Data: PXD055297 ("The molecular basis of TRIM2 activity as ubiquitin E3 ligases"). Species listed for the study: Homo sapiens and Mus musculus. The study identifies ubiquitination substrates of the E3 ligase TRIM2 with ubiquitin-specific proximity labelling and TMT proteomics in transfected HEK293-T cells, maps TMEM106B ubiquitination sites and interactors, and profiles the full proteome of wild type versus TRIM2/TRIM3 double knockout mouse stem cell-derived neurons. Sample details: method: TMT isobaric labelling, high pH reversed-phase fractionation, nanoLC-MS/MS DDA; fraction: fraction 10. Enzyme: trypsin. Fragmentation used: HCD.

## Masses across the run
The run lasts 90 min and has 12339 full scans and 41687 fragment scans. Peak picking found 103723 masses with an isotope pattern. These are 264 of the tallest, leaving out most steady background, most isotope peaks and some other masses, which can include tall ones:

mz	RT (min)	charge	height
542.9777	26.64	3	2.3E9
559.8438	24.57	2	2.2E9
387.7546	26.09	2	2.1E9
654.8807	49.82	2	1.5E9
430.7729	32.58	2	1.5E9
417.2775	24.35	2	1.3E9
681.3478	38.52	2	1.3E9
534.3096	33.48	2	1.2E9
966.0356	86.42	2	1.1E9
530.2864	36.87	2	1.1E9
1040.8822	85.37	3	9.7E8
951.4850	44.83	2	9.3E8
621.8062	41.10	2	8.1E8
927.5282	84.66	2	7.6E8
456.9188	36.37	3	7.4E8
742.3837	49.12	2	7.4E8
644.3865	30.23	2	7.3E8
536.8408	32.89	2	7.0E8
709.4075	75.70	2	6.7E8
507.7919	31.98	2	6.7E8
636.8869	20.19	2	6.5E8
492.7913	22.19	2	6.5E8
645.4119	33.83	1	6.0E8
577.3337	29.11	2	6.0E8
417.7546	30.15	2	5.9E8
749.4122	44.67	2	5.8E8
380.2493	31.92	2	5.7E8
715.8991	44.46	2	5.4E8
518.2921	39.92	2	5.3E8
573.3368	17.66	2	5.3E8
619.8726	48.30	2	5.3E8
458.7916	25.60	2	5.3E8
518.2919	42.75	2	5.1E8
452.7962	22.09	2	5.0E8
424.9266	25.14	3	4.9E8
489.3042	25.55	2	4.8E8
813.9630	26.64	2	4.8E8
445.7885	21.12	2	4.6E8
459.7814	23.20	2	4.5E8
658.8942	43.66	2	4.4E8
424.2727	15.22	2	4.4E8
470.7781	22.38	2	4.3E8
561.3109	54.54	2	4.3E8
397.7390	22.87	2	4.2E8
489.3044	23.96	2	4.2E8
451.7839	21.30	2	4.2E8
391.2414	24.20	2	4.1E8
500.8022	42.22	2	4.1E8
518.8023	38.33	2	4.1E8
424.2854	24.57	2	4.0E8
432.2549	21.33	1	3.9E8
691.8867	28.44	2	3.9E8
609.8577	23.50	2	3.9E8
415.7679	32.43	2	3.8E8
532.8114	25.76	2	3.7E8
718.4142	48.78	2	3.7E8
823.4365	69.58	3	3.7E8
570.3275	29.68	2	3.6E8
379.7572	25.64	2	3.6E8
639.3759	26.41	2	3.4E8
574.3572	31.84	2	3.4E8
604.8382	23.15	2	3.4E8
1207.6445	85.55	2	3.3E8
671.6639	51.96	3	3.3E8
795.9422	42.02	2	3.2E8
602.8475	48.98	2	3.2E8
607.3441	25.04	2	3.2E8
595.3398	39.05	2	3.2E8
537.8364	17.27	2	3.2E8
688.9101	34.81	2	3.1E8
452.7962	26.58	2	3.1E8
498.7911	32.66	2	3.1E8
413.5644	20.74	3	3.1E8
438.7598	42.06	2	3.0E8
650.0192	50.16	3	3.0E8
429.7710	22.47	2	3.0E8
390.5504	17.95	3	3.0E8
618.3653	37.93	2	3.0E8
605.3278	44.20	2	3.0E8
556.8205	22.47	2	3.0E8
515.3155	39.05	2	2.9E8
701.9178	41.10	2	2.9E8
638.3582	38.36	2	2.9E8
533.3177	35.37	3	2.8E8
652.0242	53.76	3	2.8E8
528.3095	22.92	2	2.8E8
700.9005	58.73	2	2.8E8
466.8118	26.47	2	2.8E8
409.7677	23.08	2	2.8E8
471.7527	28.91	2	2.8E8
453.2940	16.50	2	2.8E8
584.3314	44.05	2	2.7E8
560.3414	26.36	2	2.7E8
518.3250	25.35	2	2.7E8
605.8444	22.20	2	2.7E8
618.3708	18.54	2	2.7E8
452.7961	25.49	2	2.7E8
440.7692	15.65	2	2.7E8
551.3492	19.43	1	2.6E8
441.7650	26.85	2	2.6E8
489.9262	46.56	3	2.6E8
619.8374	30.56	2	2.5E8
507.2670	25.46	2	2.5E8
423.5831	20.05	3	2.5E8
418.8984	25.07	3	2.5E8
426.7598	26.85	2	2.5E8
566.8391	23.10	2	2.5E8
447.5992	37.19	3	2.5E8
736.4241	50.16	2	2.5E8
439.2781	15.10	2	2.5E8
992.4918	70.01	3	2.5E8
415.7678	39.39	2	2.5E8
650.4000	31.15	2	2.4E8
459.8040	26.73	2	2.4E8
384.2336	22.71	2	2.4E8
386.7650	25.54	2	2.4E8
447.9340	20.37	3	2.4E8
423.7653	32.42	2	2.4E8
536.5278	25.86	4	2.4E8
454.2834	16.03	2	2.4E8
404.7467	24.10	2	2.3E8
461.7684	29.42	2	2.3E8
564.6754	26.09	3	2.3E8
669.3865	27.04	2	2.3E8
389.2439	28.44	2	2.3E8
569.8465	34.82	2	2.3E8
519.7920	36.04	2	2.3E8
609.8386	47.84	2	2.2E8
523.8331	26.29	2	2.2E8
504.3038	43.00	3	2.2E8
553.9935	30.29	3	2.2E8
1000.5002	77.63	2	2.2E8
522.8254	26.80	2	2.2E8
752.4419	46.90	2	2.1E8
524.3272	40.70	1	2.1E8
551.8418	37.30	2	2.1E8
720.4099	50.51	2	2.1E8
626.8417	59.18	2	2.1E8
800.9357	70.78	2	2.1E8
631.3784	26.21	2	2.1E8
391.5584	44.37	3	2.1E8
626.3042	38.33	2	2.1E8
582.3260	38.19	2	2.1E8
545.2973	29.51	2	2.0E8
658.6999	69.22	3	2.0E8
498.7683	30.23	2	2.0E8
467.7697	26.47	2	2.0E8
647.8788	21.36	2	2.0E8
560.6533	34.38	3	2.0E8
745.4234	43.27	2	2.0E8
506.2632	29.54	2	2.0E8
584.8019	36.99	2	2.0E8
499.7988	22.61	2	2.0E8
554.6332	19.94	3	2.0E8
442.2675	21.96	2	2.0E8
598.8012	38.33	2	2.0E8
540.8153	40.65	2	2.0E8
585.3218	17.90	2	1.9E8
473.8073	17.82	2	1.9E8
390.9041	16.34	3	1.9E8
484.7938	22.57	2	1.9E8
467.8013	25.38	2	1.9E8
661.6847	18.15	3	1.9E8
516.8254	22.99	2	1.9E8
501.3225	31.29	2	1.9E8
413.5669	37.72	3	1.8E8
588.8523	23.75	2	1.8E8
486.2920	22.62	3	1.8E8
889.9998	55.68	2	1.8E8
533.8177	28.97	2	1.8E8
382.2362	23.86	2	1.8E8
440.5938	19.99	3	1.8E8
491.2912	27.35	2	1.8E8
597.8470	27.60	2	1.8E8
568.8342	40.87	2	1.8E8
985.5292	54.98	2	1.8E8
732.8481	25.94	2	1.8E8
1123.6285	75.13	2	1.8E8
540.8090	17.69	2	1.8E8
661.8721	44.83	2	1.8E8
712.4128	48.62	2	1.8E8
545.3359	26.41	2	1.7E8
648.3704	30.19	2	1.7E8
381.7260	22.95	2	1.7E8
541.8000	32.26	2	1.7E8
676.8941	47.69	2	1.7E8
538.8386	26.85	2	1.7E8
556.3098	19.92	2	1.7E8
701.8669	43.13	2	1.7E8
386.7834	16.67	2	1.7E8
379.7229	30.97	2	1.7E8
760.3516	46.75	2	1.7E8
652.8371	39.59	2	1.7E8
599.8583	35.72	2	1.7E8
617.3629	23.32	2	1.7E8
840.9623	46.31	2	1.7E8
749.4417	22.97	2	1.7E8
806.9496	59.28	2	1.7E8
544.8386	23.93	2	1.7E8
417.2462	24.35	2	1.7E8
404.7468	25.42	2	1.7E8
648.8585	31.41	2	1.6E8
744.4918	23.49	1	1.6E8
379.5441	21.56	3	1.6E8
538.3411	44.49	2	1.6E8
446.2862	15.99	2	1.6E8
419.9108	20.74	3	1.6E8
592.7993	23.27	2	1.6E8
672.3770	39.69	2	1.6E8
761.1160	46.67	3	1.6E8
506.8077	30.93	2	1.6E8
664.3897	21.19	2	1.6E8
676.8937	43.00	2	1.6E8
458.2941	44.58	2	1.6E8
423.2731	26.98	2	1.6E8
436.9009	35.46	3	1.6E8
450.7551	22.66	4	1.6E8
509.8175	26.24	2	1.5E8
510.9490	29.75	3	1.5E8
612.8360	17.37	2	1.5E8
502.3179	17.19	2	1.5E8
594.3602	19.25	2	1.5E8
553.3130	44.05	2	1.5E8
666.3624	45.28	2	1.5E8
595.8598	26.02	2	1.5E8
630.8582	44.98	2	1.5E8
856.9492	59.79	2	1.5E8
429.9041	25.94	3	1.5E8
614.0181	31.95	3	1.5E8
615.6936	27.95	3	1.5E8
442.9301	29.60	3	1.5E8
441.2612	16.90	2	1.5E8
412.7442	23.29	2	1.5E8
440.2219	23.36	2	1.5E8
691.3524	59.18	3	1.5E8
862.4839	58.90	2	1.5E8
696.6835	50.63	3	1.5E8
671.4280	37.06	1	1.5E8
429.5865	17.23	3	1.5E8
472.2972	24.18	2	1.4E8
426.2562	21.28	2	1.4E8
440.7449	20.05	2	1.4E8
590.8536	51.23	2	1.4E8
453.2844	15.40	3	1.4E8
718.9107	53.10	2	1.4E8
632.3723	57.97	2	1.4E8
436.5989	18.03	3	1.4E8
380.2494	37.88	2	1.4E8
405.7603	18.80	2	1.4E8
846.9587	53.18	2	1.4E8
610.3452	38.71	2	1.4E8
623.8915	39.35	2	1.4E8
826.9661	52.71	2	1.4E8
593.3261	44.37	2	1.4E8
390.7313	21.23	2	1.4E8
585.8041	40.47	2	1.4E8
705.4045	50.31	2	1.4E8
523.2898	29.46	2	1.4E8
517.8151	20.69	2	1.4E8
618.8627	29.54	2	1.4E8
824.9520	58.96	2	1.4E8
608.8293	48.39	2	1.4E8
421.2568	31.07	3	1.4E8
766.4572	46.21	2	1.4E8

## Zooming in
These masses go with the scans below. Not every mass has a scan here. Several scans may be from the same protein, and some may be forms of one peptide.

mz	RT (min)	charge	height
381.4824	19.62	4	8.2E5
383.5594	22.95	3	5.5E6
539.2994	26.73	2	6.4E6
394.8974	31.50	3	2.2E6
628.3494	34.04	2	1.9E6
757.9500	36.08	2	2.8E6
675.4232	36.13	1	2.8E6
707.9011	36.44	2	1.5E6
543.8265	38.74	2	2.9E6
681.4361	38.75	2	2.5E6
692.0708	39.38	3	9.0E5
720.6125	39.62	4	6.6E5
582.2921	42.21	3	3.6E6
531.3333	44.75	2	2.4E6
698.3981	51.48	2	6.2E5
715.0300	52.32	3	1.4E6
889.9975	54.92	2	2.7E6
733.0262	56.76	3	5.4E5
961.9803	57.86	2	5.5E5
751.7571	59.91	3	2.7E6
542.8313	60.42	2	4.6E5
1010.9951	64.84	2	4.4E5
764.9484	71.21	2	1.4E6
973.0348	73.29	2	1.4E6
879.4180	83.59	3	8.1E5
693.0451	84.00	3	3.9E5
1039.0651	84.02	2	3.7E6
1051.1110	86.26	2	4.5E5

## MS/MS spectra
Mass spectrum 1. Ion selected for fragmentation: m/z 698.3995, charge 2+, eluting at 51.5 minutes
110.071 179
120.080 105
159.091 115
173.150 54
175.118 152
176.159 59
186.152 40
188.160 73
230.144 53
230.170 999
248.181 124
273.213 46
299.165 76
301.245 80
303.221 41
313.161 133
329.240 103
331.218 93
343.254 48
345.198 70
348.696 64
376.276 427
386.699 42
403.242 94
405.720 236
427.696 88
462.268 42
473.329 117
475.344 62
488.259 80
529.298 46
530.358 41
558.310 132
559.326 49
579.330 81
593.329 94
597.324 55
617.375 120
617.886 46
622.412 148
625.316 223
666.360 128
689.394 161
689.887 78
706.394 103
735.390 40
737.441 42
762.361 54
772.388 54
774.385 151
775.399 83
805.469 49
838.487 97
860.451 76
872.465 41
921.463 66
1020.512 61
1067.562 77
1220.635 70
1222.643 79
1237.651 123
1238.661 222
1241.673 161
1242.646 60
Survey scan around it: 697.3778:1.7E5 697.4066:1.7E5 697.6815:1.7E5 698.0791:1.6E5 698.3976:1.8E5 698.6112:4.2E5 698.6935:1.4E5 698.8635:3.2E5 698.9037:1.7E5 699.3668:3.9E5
Best candidate: [+229.1629]-VNDTDFVK[+229.1629]
ID confidence: 99%
From: Zinc finger protein 518A (Znf518a, B2RRF6)
Interpreted peaks: cleaved tag at 230.170, y1 at 376.276, precursor-H2O^2 at 689.394, b5 at 774.385, y3 at 622.412, b3 at 558.310, immonium F at 120.080, b1 at 329.240, y5 at 838.487, a1 at 301.245, precursor-NH3^2 at 689.887, y7 at 1067.562, y2 at 475.344, y4 at 737.441

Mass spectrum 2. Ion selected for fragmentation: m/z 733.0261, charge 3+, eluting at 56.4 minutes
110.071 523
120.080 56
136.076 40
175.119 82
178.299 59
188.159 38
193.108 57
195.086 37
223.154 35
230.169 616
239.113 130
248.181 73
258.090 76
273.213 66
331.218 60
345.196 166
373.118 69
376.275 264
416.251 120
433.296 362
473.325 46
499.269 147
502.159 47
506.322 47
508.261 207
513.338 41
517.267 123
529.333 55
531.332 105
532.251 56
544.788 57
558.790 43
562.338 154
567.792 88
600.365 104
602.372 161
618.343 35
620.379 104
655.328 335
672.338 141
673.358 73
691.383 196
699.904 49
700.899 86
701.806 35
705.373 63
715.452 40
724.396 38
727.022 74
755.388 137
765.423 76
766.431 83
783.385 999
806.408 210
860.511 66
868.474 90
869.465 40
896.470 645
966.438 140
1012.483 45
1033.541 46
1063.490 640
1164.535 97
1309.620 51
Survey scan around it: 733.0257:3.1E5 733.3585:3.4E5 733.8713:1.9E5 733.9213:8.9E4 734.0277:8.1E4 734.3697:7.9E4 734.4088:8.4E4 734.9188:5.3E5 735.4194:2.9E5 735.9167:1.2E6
Best candidate: [+229.1629]-DYFQIHTPC[+57.0215]DEEGK[+229.1629]
ID confidence: 99%
From: Endosome/lysosome-associated apoptosis and autophagy regulator family member 2 (Elapor2, Q3UZV7)
Interpreted peaks: b4 at 783.385, b5 at 896.470, y7 at 1063.490, cleaved tag at 230.169, immonium H at 110.071, y2 at 433.296, b3 at 655.328, y1 at 376.275, y5 at 806.408, b2 at 508.261, y4 at 691.383, b1 at 345.196, y3 at 562.338, y6 at 966.438, a4 at 755.388, internal-HT at 239.113, b6^2 at 517.267, y8 at 1164.535, a5 at 868.474, b7^2 at 567.792, internal-PC[+57.0215] at 258.090, precursor-H2O^3 at 727.022, internal-PC[+57.0215]D at 373.118, immonium F at 120.080, y7^2 at 532.251, internal-PC[+57.0215]DE at 502.159, b7-H2O^2 at 558.790, immonium Y at 136.076

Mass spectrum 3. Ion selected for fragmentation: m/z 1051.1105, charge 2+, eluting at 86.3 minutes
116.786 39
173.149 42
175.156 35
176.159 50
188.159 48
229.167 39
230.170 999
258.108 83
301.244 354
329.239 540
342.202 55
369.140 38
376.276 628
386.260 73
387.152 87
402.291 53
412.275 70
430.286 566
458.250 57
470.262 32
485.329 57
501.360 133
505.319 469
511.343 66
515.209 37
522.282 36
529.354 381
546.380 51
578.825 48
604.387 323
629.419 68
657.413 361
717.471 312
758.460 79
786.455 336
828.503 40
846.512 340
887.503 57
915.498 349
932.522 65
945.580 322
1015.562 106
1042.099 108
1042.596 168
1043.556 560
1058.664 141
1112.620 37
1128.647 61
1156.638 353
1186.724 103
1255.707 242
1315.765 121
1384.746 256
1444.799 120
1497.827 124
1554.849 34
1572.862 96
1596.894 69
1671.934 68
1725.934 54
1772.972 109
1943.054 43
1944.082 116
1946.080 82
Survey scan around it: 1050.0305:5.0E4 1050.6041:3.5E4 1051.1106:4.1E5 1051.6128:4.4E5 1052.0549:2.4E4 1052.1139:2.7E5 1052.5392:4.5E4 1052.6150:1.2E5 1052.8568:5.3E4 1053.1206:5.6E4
Best candidate: [+229.1629]-VTVQEEQIVELVEK[+229.1629]
ID confidence: 99%
From: Kinesin-like protein KIF11 (Kif11, Q6P9P6)
Interpreted peaks: cleaved tag at 230.170, y1 at 376.276, b2 at 430.286, b7 at 1043.556, b1 at 329.239, y2 at 505.319, b3 at 529.354, b4 at 657.413, a1 at 301.244, b8 at 1156.638, b6 at 915.498, y5 at 846.512, b5 at 786.455, y3 at 604.387, y6 at 945.580, y4 at 717.471, b10 at 1384.746, b9 at 1255.707, precursor-NH3^2 at 1042.596, y7 at 1058.664, a3 at 501.360, b11 at 1497.827, y9 at 1315.765, y10 at 1444.799, y13 at 1772.972, precursor-H2O^2 at 1042.099, a7 at 1015.562, y8 at 1186.724, y11 at 1572.862, internal-QEE at 387.152, internal-QE at 258.108, a5 at 758.460, b2-H2O at 412.275, b12 at 1596.894, y12 at 1671.934, a4 at 629.419, b3-H2O at 511.343, a8 at 1128.647, a6 at 887.503, internal-IVE at 342.202, b13 at 1725.934, a2 at 402.291, y5-H2O at 828.503, internal-QEE-H2O at 369.140, internal-QEEQ at 515.209, y11-H2O at 1554.849, internal-EQIV at 470.262

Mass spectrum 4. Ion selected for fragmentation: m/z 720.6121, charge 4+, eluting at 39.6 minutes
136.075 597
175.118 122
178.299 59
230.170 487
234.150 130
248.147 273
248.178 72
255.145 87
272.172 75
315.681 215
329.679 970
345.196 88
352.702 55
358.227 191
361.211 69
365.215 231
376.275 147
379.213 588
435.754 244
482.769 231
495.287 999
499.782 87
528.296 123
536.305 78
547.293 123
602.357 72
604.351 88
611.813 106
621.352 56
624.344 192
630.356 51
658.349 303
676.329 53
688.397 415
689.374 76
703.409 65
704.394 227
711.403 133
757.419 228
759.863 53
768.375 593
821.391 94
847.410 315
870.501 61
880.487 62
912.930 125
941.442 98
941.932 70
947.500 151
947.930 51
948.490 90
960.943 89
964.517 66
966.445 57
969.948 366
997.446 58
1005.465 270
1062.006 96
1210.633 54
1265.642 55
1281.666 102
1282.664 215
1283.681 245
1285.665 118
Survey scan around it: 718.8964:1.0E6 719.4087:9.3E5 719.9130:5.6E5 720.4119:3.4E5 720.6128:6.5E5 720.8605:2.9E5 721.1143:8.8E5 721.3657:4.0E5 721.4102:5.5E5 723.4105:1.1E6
Best candidate: [+229.1629]-QHYVLAGGMGTPSEEEPSRPSPAPR
ID confidence: 99%
From: Huntingtin-interacting protein 1-related protein (Hip1r, Q9JKY5)
Interpreted peaks: b2 at 495.287, b3^2 at 329.679, immonium Y at 136.075, y14^2 at 768.375, b4^2 at 379.213, cleaved tag at 230.170, y19^2 at 969.948, y16^2 at 847.410, b3 at 658.349, b2^2 at 248.147, y20^2 at 1005.465, b5^2 at 435.754, y9^2 at 482.769, b4 at 757.419, y6 at 624.344, b1 at 358.227, y9-NH3 at 947.500, y17^2 at 912.930, b8^2 at 528.296, y10^2 at 547.293, y1 at 175.118, y11^2 at 611.813, y18^2 at 941.442, y21^2 at 1062.006, y19-H2O^2 at 960.943, b7^2 at 499.782, y2-NH3 at 255.145, y2 at 272.172, b5 at 870.501, y14-NH3^2 at 759.863, y12^2 at 676.329, a3 at 630.356

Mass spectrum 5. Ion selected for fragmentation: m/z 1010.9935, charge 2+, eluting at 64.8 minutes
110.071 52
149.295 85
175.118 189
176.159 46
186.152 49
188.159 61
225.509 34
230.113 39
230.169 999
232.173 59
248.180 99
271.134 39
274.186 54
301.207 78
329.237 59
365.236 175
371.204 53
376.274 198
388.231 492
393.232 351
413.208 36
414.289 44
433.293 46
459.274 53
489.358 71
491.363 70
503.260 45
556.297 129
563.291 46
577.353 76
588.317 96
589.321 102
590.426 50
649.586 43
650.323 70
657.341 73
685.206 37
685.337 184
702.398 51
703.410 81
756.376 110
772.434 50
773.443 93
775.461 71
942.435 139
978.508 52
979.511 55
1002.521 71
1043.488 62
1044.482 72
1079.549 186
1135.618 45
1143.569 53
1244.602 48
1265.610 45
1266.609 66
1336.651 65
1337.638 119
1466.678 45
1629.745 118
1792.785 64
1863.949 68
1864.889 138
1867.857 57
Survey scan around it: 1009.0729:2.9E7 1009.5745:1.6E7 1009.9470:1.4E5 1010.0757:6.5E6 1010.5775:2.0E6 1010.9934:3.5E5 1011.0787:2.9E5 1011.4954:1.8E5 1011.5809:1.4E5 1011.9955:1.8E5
Best candidate: [+229.1629]-YYEAADTVTQFDNVR
ID confidence: 99%
From: SWI/SNF complex subunit SMARCC2 (Smarcc2, Q6PDG5)
Interpreted peaks: cleaved tag at 230.169, y3 at 388.231, b1 at 393.232, y1 at 175.118, y9 at 1079.549, b3 at 685.337, a1 at 365.236, b6 at 942.435, b2 at 556.297, b4 at 756.376, a3 at 657.341, b7 13C at 1044.482, y5 at 650.323, y11 13C at 1266.609, y12 at 1336.651, b7 at 1043.488, y8 13C at 979.511, y2 at 274.186, y3-NH3 at 371.204, y8 at 978.508, y4 at 503.260, y11 at 1265.610

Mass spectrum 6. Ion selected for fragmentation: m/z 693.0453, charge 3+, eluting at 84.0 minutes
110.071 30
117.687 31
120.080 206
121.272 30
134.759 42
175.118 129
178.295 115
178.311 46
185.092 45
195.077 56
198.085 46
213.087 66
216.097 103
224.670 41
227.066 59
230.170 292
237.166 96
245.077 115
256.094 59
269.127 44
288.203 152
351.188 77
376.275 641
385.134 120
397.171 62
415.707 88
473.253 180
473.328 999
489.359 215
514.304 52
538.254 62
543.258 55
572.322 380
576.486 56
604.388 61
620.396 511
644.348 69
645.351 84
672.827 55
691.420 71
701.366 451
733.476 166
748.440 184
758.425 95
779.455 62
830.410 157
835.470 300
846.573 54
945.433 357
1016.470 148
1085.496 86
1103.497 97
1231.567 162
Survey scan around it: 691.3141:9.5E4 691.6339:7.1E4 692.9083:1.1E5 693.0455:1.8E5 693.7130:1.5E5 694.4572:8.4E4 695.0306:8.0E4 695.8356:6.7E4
Best candidate: [+229.1629]-AGDVEEDASQLIFPK[+229.1629]
ID confidence: 99%
From: DNA-directed RNA polymerase II subunit RPB4 (Polr2d, Q9D7M8)
Interpreted peaks: y2 at 473.328, y1 at 376.275, y3 at 620.396, b5 at 701.366, b4 at 572.322, b7 at 945.433, cleaved tag at 230.170, immonium F at 120.080, b3 at 473.253, y4 at 733.476, b10 at 1231.567, b6 at 830.410, b8 at 1016.470, internal-ED at 245.077, internal-SQ at 216.097, b9 at 1103.497, y2^2 at 237.166, b9-H2O at 1085.496, internal-ED-H2O at 227.066, y5 at 846.573, internal-SQ-H2O at 198.085

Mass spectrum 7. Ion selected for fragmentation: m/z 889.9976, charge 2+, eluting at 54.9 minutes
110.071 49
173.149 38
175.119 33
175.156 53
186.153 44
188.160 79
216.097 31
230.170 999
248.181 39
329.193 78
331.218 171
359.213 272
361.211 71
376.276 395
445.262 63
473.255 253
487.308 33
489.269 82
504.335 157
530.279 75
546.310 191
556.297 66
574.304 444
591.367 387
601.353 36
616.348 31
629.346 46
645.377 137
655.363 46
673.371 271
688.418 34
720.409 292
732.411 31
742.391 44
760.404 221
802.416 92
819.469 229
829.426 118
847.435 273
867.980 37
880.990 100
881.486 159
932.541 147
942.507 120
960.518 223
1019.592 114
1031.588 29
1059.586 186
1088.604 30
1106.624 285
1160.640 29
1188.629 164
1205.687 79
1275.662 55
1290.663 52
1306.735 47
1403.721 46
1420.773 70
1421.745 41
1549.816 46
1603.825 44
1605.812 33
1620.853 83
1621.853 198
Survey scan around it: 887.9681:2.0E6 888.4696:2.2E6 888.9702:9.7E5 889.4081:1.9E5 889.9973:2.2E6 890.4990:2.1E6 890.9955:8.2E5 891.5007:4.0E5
Best candidate: [+229.1629]-ENTVSSLVESQK[+229.1629]
ID confidence: 99%
From: Kinesin-like protein KIF11 (Kif11, Q6P9P6)
Interpreted peaks: cleaved tag at 230.170, b3 at 574.304, y1 at 376.276, y3 at 591.367, y4 at 720.409, y8 at 1106.624, b6 at 847.435, b1 at 359.213, b4 at 673.371, b2 at 473.255, y5 at 819.469, b7 at 960.518, b5 at 760.404, a3 at 546.310, b8 at 1059.586, a1 at 331.218, b9 at 1188.629, precursor-NH3^2 at 881.486, y2 at 504.335, a4 at 645.377, b7-H2O at 942.507, b6-H2O at 829.426, y7 at 1019.592, precursor-H2O^2 at 880.990, y9 at 1205.687, y11 at 1420.773, b3-H2O at 556.297, a2 at 445.262, b10 at 1275.662, y10 at 1306.735, b4-H2O at 655.363, b11 at 1403.721, b5-H2O at 742.391, y2-NH3 at 487.308, a5 at 732.411, internal-NT at 216.097, y8-H2O at 1088.604, a8 at 1031.588, a9 at 1160.640

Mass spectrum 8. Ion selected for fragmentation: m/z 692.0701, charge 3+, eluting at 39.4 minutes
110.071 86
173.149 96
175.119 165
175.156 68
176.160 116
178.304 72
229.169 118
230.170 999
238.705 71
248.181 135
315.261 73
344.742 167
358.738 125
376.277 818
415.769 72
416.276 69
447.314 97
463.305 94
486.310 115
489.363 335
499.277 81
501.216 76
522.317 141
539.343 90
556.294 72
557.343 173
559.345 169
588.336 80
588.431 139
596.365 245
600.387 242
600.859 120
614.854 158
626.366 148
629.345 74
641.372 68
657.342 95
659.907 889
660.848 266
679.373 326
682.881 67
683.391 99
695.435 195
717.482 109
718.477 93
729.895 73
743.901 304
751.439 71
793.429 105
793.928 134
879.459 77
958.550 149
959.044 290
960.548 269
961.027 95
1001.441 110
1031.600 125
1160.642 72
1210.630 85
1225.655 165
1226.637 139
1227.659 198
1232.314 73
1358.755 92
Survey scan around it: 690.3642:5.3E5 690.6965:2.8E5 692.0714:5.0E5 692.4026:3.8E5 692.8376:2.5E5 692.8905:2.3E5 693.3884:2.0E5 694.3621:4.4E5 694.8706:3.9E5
Best candidate: [+229.1629]-K[+229.1629]EPTEGQEEVLK[+229.1629]
ID confidence: 99%
From: SWI/SNF complex subunit SMARCC2 (Smarcc2, Q6PDG5)
Interpreted peaks: cleaved tag at 230.170, y1 at 376.277, y2 at 489.363, b8^2 at 679.373, b9^2 at 743.901, b7^2 at 614.854, b5^2 at 522.317, y3 at 588.431, b10^2 13C at 793.928, b2^2 at 358.738, y7 at 1031.600, y4 at 717.482, b10^2 at 793.429, y10 at 1358.755, y8 at 1160.642

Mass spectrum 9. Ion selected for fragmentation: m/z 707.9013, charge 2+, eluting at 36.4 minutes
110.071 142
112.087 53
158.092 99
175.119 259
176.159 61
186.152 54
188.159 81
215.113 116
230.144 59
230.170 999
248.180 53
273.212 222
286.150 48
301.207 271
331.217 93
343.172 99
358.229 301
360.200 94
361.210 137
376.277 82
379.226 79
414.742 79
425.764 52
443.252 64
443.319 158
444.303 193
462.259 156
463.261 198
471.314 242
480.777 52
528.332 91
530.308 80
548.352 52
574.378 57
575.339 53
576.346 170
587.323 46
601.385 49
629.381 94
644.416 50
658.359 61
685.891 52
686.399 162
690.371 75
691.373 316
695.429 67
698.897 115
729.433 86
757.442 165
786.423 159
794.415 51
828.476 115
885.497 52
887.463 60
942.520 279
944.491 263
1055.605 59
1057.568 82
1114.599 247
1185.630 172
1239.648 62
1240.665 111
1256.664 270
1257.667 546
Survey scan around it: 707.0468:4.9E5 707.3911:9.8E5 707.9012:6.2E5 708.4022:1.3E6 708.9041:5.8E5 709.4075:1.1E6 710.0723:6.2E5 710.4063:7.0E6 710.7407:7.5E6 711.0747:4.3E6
Best candidate: [+229.1629]-AGLGTGAAGGIGAGR
ID confidence: 99%
From: Autism susceptibility gene 2 protein homolog (Auts2, A0A087WPF7)
Interpreted peaks: cleaved tag at 230.170, b2 at 358.229, b10 at 942.520, b1 at 301.207, y12 at 944.491, y1 at 175.119, y14 at 1114.599, b3 at 471.314, a1 at 273.212, b7 at 757.442, b6 at 686.399, y10 at 786.423, a3 at 443.319, y2-NH3 at 215.113, precursor-H2O^2 at 698.897, b8 at 828.476, b14 at 1240.665, y1-NH3 at 158.092, y4-NH3 at 343.172, y4 at 360.200, b5 at 629.381, b4 at 528.332, y13 at 1057.568, y6 at 530.308, y8 at 658.359, y11 at 887.463, b11 at 1055.605, immonium R-NH3 at 112.087, b9 at 885.497, a5 at 601.385, y3-NH3 at 286.150, y7 at 587.323

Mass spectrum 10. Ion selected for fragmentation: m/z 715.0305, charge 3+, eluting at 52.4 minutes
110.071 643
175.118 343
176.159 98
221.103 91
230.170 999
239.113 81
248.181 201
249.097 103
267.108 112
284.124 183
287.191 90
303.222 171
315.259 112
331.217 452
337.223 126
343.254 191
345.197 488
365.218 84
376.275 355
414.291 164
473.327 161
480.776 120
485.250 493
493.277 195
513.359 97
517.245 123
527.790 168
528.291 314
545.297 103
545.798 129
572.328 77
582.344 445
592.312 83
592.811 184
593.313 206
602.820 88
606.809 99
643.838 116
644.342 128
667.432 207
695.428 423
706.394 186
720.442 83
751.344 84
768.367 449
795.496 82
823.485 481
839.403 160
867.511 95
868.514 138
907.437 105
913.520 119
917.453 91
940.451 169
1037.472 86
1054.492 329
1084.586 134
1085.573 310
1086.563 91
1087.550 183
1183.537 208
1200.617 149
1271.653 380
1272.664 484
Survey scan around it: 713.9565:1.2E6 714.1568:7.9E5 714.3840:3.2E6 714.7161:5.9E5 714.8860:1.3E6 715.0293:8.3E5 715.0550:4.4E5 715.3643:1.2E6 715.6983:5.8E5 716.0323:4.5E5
Best candidate: [+229.1629]-TPPGLQHENTAPADYFR
ID confidence: 99%
From: Nucleoporin p58/p45 (Nup58, Q8R332)
Interpreted peaks: cleaved tag at 230.170, immonium H at 110.071, y3 at 485.250, b6 at 823.485, b1 at 331.217, y6 at 768.367, b4 at 582.344, b5 at 695.428, y1 at 175.118, y9 at 1054.492, y10 at 1183.537, a5 at 667.432, b9-H2O^2 at 593.313, internal-PPGLQ at 493.277, internal-PAD at 284.124, a1 at 303.222, y8 at 940.451, y7 at 839.403, b8^2 13C at 545.798, b10-H2O^2 13C at 644.342, b7^2 at 480.776, b10-H2O^2 at 643.838, internal-HE at 267.108, internal-HE-H2O at 249.097, b8^2 at 545.297, y9-NH3 at 1037.472, y6-NH3 at 751.344, internal-PPGL at 365.218, a6 at 795.496, internal-HE-CO at 239.113

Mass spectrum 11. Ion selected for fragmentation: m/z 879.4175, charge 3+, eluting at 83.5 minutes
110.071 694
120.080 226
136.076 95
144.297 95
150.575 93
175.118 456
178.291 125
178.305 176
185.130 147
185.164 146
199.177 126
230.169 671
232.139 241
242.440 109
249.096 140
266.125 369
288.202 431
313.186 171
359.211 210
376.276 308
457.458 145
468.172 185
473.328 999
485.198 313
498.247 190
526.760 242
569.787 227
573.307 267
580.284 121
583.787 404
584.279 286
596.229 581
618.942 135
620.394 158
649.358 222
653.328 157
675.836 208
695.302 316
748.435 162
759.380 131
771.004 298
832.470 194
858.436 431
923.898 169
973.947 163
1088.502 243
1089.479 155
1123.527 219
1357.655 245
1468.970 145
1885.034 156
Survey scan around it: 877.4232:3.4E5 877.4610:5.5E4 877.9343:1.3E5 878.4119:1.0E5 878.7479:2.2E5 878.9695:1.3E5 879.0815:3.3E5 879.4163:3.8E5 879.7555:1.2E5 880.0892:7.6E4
Best candidate: unidentified

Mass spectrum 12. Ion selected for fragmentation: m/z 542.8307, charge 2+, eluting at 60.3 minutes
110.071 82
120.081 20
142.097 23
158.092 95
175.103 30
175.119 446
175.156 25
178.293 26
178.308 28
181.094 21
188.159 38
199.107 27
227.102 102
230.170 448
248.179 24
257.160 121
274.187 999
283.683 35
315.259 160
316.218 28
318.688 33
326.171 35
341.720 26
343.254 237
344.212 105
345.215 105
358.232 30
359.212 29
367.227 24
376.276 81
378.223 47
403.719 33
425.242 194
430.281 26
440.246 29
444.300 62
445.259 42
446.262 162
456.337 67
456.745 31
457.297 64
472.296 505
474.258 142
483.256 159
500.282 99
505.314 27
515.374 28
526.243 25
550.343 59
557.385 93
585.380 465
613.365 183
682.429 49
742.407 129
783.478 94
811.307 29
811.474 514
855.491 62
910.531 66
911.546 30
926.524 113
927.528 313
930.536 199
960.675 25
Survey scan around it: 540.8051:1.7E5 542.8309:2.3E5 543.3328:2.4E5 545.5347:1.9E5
Best candidate: [+229.1629]-IEIPEVR
ID confidence: 99%
From: Dihydrolipoyl dehydrogenase, mitochondrial (Dld, O08749)
Interpreted peaks: y2 at 274.187, b5 at 811.474, b2 at 472.296, b3 at 585.380, cleaved tag at 230.170, y1 at 175.119, b1 at 343.254, y5 at 613.365, a1 at 315.259, y4-NH3 at 483.256, y6 at 742.407, y2-NH3 at 257.160, internal-PE at 227.102, y4 at 500.282, y1-NH3 at 158.092, a5 at 783.478, a3 at 557.385, a2 at 444.300, b4 at 682.429, internal-PEV at 326.171, internal-PE-CO at 199.107

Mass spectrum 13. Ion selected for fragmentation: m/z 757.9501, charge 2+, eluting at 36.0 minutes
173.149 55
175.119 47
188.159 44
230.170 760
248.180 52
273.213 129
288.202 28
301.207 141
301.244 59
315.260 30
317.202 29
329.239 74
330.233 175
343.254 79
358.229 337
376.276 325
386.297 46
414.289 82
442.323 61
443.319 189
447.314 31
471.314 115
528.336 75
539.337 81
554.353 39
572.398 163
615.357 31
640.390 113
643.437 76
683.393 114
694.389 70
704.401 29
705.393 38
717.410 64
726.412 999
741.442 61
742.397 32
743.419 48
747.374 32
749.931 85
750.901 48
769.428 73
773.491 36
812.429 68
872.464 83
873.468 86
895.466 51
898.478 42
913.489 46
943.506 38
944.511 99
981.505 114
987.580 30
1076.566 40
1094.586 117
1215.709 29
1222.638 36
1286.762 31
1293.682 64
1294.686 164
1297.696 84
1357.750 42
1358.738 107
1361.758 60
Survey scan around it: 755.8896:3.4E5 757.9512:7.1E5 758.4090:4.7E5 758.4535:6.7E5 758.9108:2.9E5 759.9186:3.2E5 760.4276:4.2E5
Best candidate: [+229.1629]-AINSQEAPVK[+229.1629]
ID confidence: 99%
From: Huntingtin-interacting protein 1-related protein (Hip1r, Q9JKY5)
Interpreted peaks: b5-NH3 at 726.412, cleaved tag at 230.170, y1 at 376.276, y3 at 572.398, b1 at 301.207, a1 at 273.213, b6 13C at 873.468, b6 at 872.464, b2 at 414.289, y4 at 643.437, b3 at 528.336, b5 at 743.419, a2 at 386.297, b7 at 943.506, b4 at 615.357, y7 at 987.580

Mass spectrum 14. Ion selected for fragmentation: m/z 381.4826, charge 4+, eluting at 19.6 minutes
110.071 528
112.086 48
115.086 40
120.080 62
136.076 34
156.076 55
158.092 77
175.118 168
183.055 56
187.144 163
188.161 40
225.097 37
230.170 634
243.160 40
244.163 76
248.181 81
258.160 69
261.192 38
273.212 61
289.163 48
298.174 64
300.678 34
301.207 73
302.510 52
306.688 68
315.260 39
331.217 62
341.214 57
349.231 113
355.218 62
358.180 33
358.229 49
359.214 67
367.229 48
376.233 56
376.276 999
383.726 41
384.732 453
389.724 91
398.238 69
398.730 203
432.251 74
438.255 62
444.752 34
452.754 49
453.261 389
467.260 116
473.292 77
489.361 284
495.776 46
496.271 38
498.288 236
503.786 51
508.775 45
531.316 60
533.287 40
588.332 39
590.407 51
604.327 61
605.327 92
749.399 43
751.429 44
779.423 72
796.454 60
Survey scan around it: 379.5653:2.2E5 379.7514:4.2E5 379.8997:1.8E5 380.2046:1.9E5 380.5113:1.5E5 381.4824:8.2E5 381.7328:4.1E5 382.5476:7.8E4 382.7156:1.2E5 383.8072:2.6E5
Best candidate: [+229.1629]-ERPPSHTLK[+229.1629]
ID confidence: 99%
From: Autism susceptibility gene 2 protein homolog (Auts2, A0A087WPF7)
Interpreted peaks: y1 at 376.276, cleaved tag at 230.170, immonium H at 110.071, y2 at 489.361, b2-NH3 at 498.288, b5^2 at 398.730, b6^2 at 467.260, b5-H2O^2 at 389.724, b5-NH3 at 779.423, b2^2 at 258.160, b3^2 at 306.688, b1 at 359.214, b3-NH3^2 at 298.174, a1 at 331.217, b4^2 at 355.218, b5 at 796.454, y3 at 590.407, immonium R-NH3 at 112.086, b7-H2O^2 at 508.775, y4^3 at 243.160, internal-SH at 225.097

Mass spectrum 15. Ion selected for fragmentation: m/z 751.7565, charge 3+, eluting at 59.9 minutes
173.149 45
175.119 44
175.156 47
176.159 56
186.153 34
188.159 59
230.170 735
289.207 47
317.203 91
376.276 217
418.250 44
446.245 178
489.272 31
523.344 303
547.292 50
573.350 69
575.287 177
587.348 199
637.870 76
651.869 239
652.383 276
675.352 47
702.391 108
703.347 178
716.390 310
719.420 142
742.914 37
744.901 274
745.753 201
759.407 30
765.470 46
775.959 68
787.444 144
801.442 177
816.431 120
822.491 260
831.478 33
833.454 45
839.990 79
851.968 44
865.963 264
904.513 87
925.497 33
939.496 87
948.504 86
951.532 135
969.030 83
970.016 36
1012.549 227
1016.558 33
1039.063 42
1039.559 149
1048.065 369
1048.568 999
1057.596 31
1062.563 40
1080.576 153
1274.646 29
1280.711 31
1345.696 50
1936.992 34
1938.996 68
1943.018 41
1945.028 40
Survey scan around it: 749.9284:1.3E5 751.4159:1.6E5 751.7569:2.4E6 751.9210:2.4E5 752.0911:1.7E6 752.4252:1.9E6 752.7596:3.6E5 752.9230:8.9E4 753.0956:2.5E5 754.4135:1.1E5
Best candidate: [+229.1629]-SEEQLK[+229.1629]EEGIEFK[+229.1629]
ID confidence: 99%
From: Dihydrolipoyl dehydrogenase, mitochondrial (Dld, O08749)
Interpreted peaks: cleaved tag at 230.170, b8^2 at 716.390, y2 at 523.344, y3 at 652.383, b9^2 at 744.901, b11^2 at 865.963, y5 at 822.491, b7^2 at 651.869, y1 at 376.276, precursor-H2O^3 at 745.753, b6^2 at 587.348, b2 at 446.245, b4 at 703.347, b10^2 at 801.442, b3 at 575.287, y7 at 1080.576, y8^2 at 719.420, y6 at 951.532, b5 at 816.431, b1 at 317.203, b12^2 at 939.496, y11^2 at 904.513, y12^2 at 969.030, y10^2 at 839.990, y9^2 at 775.959, a3 at 547.292, a4 at 675.352, a1 at 289.207, y4 at 765.470, a2 at 418.250, y7-H2O at 1062.563, y10-NH3^2 at 831.478

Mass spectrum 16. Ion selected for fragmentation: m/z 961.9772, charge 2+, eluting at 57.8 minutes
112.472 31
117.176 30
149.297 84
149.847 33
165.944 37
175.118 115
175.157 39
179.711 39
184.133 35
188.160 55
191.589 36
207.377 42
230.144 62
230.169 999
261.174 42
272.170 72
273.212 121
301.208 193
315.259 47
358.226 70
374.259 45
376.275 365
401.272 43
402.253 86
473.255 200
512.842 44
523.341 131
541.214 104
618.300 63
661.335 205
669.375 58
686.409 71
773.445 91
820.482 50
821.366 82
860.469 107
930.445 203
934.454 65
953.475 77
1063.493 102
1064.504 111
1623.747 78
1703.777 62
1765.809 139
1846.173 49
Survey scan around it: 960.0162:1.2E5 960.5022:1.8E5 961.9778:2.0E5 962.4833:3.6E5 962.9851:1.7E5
Best candidate: [+229.1629]-ATSGDC[+57.0215]LESSYFK[+229.1629]
ID confidence: 99%
From: Cyclin-dependent kinase 10 (Cdk10, Q3UMM4)
Interpreted peaks: cleaved tag at 230.169, y1 at 376.275, b5 at 661.335, b1 at 301.208, y2 at 523.341, a1 at 273.212, b8 13C at 1064.504, y5 at 860.469, b8 at 1063.493, y4 at 773.445, b2 at 402.253, b6 at 821.366, precursor-NH3^2 at 953.475, y3 at 686.409, b7 at 934.454, y3-NH3 at 669.375, a2 at 374.259

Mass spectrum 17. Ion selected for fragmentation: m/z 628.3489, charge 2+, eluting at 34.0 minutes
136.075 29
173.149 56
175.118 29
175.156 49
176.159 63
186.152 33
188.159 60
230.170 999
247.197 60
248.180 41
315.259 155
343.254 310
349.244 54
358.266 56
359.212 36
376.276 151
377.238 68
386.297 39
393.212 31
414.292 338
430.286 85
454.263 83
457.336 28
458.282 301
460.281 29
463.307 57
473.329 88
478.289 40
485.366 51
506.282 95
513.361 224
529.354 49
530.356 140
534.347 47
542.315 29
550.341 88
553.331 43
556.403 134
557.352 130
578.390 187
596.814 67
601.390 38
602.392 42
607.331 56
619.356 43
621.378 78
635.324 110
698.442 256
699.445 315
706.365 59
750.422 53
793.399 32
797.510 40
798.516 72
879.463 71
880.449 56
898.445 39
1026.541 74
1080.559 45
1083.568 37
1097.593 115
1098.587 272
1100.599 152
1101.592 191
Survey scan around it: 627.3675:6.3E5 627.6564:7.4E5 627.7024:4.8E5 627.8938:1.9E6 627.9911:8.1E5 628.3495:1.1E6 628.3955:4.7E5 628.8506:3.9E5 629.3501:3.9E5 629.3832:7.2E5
Best candidate: [+229.1629]-FEEASSK[+229.1629]
ID confidence: 99%
From: Isoform 2 of Regulation of nuclear pre-mRNA domain-containing protein 2 (Rprd2, Q6NXI6-2) (or a close relative)
Interpreted peaks: cleaved tag at 230.170, y1 at 376.276, b3 at 635.324, b2 at 506.282, y3 at 550.341, y4 at 621.378, y6 at 879.463, b1 at 377.238, b4 at 706.365, y2 at 463.307, a3 at 607.331, y1-H2O at 358.266, a1 at 349.244, y5 at 750.422, a2 at 478.289, b5 at 793.399

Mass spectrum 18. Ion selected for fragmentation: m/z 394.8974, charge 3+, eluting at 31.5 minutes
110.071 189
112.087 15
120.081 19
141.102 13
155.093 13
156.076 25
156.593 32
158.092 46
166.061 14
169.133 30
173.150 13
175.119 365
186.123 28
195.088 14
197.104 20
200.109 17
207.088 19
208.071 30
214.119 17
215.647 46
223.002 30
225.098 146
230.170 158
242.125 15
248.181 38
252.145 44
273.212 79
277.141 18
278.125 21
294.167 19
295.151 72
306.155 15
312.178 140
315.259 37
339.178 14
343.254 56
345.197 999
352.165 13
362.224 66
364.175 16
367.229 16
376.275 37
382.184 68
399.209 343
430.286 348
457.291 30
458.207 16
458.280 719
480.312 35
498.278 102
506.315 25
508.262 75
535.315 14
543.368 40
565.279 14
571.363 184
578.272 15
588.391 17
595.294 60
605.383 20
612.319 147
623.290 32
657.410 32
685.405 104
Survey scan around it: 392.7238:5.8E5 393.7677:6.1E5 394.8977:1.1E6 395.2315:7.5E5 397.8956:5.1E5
Best candidate: [+229.1629]-DIINVSHR
ID confidence: 99%
From: Cyclin-Q (Ccnq, Q8QZR8)
Interpreted peaks: b1 at 345.197, b2 at 458.280, y1 at 175.119, a2 at 430.286, y3 at 399.209, immonium H at 110.071, b3 at 571.363, cleaved tag at 230.170, y5 at 612.319, internal-SH at 225.098, y2 at 312.178, b4 at 685.405, y4 at 498.278, y2-NH3 at 295.151, y3-NH3 at 382.184, y5-NH3 at 595.294, y1-NH3 at 158.092, a3 at 543.368, a4 at 657.410, y2^2 at 156.593, internal-NV-CO at 186.123, internal-SH-CO at 197.104, y2-H2O at 294.167, internal-SH-H2O at 207.088, internal-NV at 214.119, y3^2 at 200.109, immonium R-NH3 at 112.087

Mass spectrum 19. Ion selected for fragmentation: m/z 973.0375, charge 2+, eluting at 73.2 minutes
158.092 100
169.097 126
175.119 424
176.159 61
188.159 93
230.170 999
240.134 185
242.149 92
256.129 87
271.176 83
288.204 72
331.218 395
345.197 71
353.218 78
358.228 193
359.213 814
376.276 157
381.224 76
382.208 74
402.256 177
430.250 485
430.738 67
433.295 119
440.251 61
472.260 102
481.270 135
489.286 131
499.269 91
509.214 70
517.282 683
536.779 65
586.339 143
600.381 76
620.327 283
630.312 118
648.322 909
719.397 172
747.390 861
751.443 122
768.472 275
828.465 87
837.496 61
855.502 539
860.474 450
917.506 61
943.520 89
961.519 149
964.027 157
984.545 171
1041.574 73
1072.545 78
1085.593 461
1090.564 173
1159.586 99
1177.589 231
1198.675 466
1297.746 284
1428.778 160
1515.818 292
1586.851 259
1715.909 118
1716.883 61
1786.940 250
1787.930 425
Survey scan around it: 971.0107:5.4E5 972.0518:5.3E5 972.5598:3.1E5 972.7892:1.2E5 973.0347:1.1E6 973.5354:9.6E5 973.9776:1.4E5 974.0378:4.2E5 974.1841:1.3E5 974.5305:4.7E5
Best candidate: [+229.1629]-EASMVITESPAALQLR
ID confidence: 99%
From: Stomatin (Stom, P54116)
Interpreted peaks: cleaved tag at 230.170, b4 at 648.322, b5 at 747.390, b1 at 359.213, b3 at 517.282, y8 at 855.502, b2 at 430.250, y11 at 1198.675, y10 at 1085.593, b6 at 860.474, y1 at 175.119, a1 at 331.218, y14 at 1515.818, y12 at 1297.746, a4 at 620.327, y7 at 768.472, y15 at 1586.851, b9 at 1177.589, internal-PAA at 240.134, a2 at 402.256, b8 at 1090.564, a5 at 719.397, y9 at 984.545, y13 at 1428.778, precursor-H2O^2 at 964.027, b7 at 961.519, a3 at 489.286, internal-PA at 169.097, y7-NH3 at 751.443, b4-H2O at 630.312, y1-NH3 at 158.092, b9-H2O at 1159.586, internal-LQ at 242.149, b3-H2O at 499.269, internal-SPA at 256.129, y2-NH3 at 271.176, internal-PAAL at 353.218, b8-H2O at 1072.545, y5 at 600.381, y2 at 288.204, y8-H2O at 837.496

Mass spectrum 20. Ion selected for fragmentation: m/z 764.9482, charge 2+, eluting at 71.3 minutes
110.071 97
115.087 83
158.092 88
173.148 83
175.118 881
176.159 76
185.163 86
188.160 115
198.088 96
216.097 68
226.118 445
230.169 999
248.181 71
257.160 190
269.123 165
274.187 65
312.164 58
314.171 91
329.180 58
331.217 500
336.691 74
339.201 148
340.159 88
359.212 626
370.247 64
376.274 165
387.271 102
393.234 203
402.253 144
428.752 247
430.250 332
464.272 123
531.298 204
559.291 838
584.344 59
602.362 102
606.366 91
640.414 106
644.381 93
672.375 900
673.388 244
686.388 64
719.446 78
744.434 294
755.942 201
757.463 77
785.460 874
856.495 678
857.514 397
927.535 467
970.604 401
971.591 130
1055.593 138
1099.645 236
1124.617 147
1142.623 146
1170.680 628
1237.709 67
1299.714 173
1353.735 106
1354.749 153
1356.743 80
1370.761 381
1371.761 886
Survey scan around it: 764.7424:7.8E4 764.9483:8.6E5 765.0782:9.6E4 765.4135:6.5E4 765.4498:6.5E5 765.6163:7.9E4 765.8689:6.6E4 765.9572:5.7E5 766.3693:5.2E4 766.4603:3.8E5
Best candidate: [+229.1629]-EAELLAAQSLVR
ID confidence: 99%
From: Huntingtin-interacting protein 1-related protein (Hip1r, Q9JKY5)
Interpreted peaks: cleaved tag at 230.169, b4 at 672.375, y1 at 175.118, b5 at 785.460, b3 at 559.291, b6 at 856.495, y11 at 1170.680, b1 at 359.212, a1 at 331.217, b7 at 927.535, y9 at 970.604, y8 at 857.514, b2 at 430.250, y7 at 744.434, y10 at 1099.645, a3 at 531.298, precursor-H2O^2 at 755.942, y2-NH3 at 257.160, b9-H2O at 1124.617, b9 at 1142.623, a2 at 402.253, b8 at 1055.593, y5 at 602.362, y3 at 387.271, internal-QS-H2O at 198.088, a4 at 644.381, internal-AEL at 314.171, y1-NH3 at 158.092, a5 at 757.463, internal-QS at 216.097, y2 at 274.187, y3-NH3 at 370.247, internal-QSL at 329.180

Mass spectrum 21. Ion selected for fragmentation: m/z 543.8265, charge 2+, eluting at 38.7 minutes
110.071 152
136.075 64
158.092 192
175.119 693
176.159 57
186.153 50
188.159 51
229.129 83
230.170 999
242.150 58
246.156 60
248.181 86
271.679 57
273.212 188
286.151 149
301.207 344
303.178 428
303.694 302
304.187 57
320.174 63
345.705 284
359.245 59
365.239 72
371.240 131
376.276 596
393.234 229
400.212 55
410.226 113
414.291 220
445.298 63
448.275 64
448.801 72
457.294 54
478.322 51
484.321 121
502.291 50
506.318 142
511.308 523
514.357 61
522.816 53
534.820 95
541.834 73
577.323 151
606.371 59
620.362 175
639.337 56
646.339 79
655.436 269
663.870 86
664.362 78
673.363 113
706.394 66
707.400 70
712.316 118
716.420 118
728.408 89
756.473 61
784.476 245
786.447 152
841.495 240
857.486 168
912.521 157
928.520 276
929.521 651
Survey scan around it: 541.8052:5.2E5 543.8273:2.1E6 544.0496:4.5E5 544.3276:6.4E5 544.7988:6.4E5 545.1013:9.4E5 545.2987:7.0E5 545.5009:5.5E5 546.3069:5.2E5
Best candidate: [+229.1629]-ALQLEGAR
ID confidence: 98%
From: Huntingtin-interacting protein 1-related protein (Hip1r, Q9JKY5)
Interpreted peaks: cleaved tag at 230.170, y1 at 175.119, y3 at 303.178, b1 at 301.207, b4 at 655.436, b5 at 784.476, b6 at 841.495, b2 at 414.291, y1-NH3 at 158.092, a1 at 273.212, y7 at 786.447, y3-NH3 at 286.151, y6 at 673.363, precursor-H2O^2 at 534.820, y2-NH3 at 229.129, a3 at 514.357, y2 at 246.156

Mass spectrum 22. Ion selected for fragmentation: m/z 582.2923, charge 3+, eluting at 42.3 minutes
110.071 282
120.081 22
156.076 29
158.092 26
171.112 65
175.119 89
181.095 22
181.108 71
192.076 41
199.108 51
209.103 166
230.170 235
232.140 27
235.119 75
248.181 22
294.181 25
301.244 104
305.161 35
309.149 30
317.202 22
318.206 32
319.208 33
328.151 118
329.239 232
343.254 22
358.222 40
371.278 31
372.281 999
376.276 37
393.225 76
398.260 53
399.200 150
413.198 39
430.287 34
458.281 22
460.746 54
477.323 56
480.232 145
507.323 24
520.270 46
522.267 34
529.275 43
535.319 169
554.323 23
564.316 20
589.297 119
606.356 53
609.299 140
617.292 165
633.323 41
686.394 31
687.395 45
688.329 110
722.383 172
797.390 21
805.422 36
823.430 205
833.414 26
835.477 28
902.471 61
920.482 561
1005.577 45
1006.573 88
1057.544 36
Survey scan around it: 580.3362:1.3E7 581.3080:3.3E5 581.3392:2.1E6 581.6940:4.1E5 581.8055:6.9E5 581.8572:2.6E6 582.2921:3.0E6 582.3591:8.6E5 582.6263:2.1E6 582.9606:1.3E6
Best candidate: [+229.1629]-VC[+47.9847]HAHPTLSEAFR
ID confidence: 90%
From: Dihydrolipoyl dehydrogenase, mitochondrial (Dld, O08749)
Interpreted peaks: y8 at 920.482, immonium H at 110.071, cleaved tag at 230.170, b1 at 329.239, y7 at 823.430, y6 at 722.383, internal-HA at 209.103, b3 at 617.292, b2 at 480.232, y5 at 609.299, a3 at 589.297, b4 at 688.329, a1 at 301.244, y1 at 175.119, y3 at 393.225, internal-HP at 235.119, internal-HA-CO at 181.108, internal-PT-CO at 171.112, y8-H2O at 902.471, y8^2 at 460.746, internal-PT at 199.108, y9-H2O^2 at 520.270, y9^2 at 529.275, y11^2 at 633.323, b5^2 at 413.198, y7-H2O at 805.422, y9 at 1057.544, y2-NH3 at 305.161, y4 at 522.267, b3^2 at 309.149, y1-NH3 at 158.092, immonium F at 120.081

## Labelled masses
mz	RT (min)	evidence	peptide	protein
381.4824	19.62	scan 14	[+229.1629]-ERPPSHTLK[+229.1629]	Auts2
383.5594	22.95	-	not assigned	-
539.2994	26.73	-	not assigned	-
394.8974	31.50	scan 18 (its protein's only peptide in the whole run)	[+229.1629]-DIINVSHR	Ccnq (rests on one peptide)
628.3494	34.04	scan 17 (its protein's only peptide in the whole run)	[+229.1629]-FEEASSK[+229.1629]	Rprd2 (or a close relative) (rests on one peptide)
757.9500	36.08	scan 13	[+229.1629]-AINSQEAPVK[+229.1629]	Hip1r
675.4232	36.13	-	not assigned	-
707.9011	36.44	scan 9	[+229.1629]-AGLGTGAAGGIGAGR	Auts2
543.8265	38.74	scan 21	[+229.1629]-ALQLEGAR	Hip1r
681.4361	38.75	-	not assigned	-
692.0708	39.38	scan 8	[+229.1629]-K[+229.1629]EPTEGQEEVLK[+229.1629]	Smarcc2
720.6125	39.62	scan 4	[+229.1629]-QHYVLAGGMGTPSEEEPSRPSPAPR	Hip1r
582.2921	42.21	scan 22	[+229.1629]-VC[+47.9847]HAHPTLSEAFR	Dld
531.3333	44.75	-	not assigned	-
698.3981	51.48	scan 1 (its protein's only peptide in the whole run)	[+229.1629]-VNDTDFVK[+229.1629]	Znf518a (rests on one peptide)
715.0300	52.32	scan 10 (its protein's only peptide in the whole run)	[+229.1629]-TPPGLQHENTAPADYFR	Nup58 (rests on one peptide)
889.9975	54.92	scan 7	[+229.1629]-ENTVSSLVESQK[+229.1629]	Kif11
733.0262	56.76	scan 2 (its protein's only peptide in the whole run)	[+229.1629]-DYFQIHTPC[+57.0215]DEEGK[+229.1629]	Elapor2 (rests on one peptide)
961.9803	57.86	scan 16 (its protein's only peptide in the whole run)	[+229.1629]-ATSGDC[+57.0215]LESSYFK[+229.1629]	Cdk10 (rests on one peptide)
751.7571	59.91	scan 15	[+229.1629]-SEEQLK[+229.1629]EEGIEFK[+229.1629]	Dld
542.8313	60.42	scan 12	[+229.1629]-IEIPEVR	Dld
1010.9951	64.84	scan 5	[+229.1629]-YYEAADTVTQFDNVR	Smarcc2
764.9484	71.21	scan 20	[+229.1629]-EAELLAAQSLVR	Hip1r
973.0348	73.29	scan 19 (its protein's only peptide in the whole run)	[+229.1629]-EASMVITESPAALQLR	Stom (rests on one peptide)
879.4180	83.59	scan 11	not assigned	-
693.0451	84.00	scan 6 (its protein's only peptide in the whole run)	[+229.1629]-AGDVEEDASQLIFPK[+229.1629]	Polr2d (rests on one peptide)
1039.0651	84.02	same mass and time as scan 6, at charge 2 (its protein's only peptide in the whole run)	[+229.1629]-AGDVEEDASQLIFPK[+229.1629]	Polr2d (rests on one peptide)
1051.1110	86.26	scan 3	[+229.1629]-VTVQEEQIVELVEK[+229.1629]	Kif11

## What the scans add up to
- Scans 3 and 7: 2 peptides of Kinesin-like protein KIF11 (Kif11, Q6P9P6). These scans cover residues 411-424 and 690-701 of its 1052 residues.
- Scans 4, 13, 20 and 21: 4 peptides of Huntingtin-interacting protein 1-related protein (Hip1r, Q9JKY5). These scans cover residues 38-47, 421-428, 567-578 and 1007-1031 of its 1068 residues.
- Scans 5 and 8: 2 peptides of SWI/SNF complex subunit SMARCC2 (Smarcc2, Q6PDG5). These scans cover residues 14-28 and 825-836 of its 1213 residues.
- Scans 9 and 14: 2 peptides of Autism susceptibility gene 2 protein homolog (Auts2, A0A087WPF7). These scans cover residues 28-42 and 1248-1256 of its 1261 residues.
- Scans 12, 15 and 22: 3 peptides of Dihydrolipoyl dehydrogenase, mitochondrial (Dld, O08749). These scans cover residues 111-117, 405-417 and 483-495 of its 509 residues.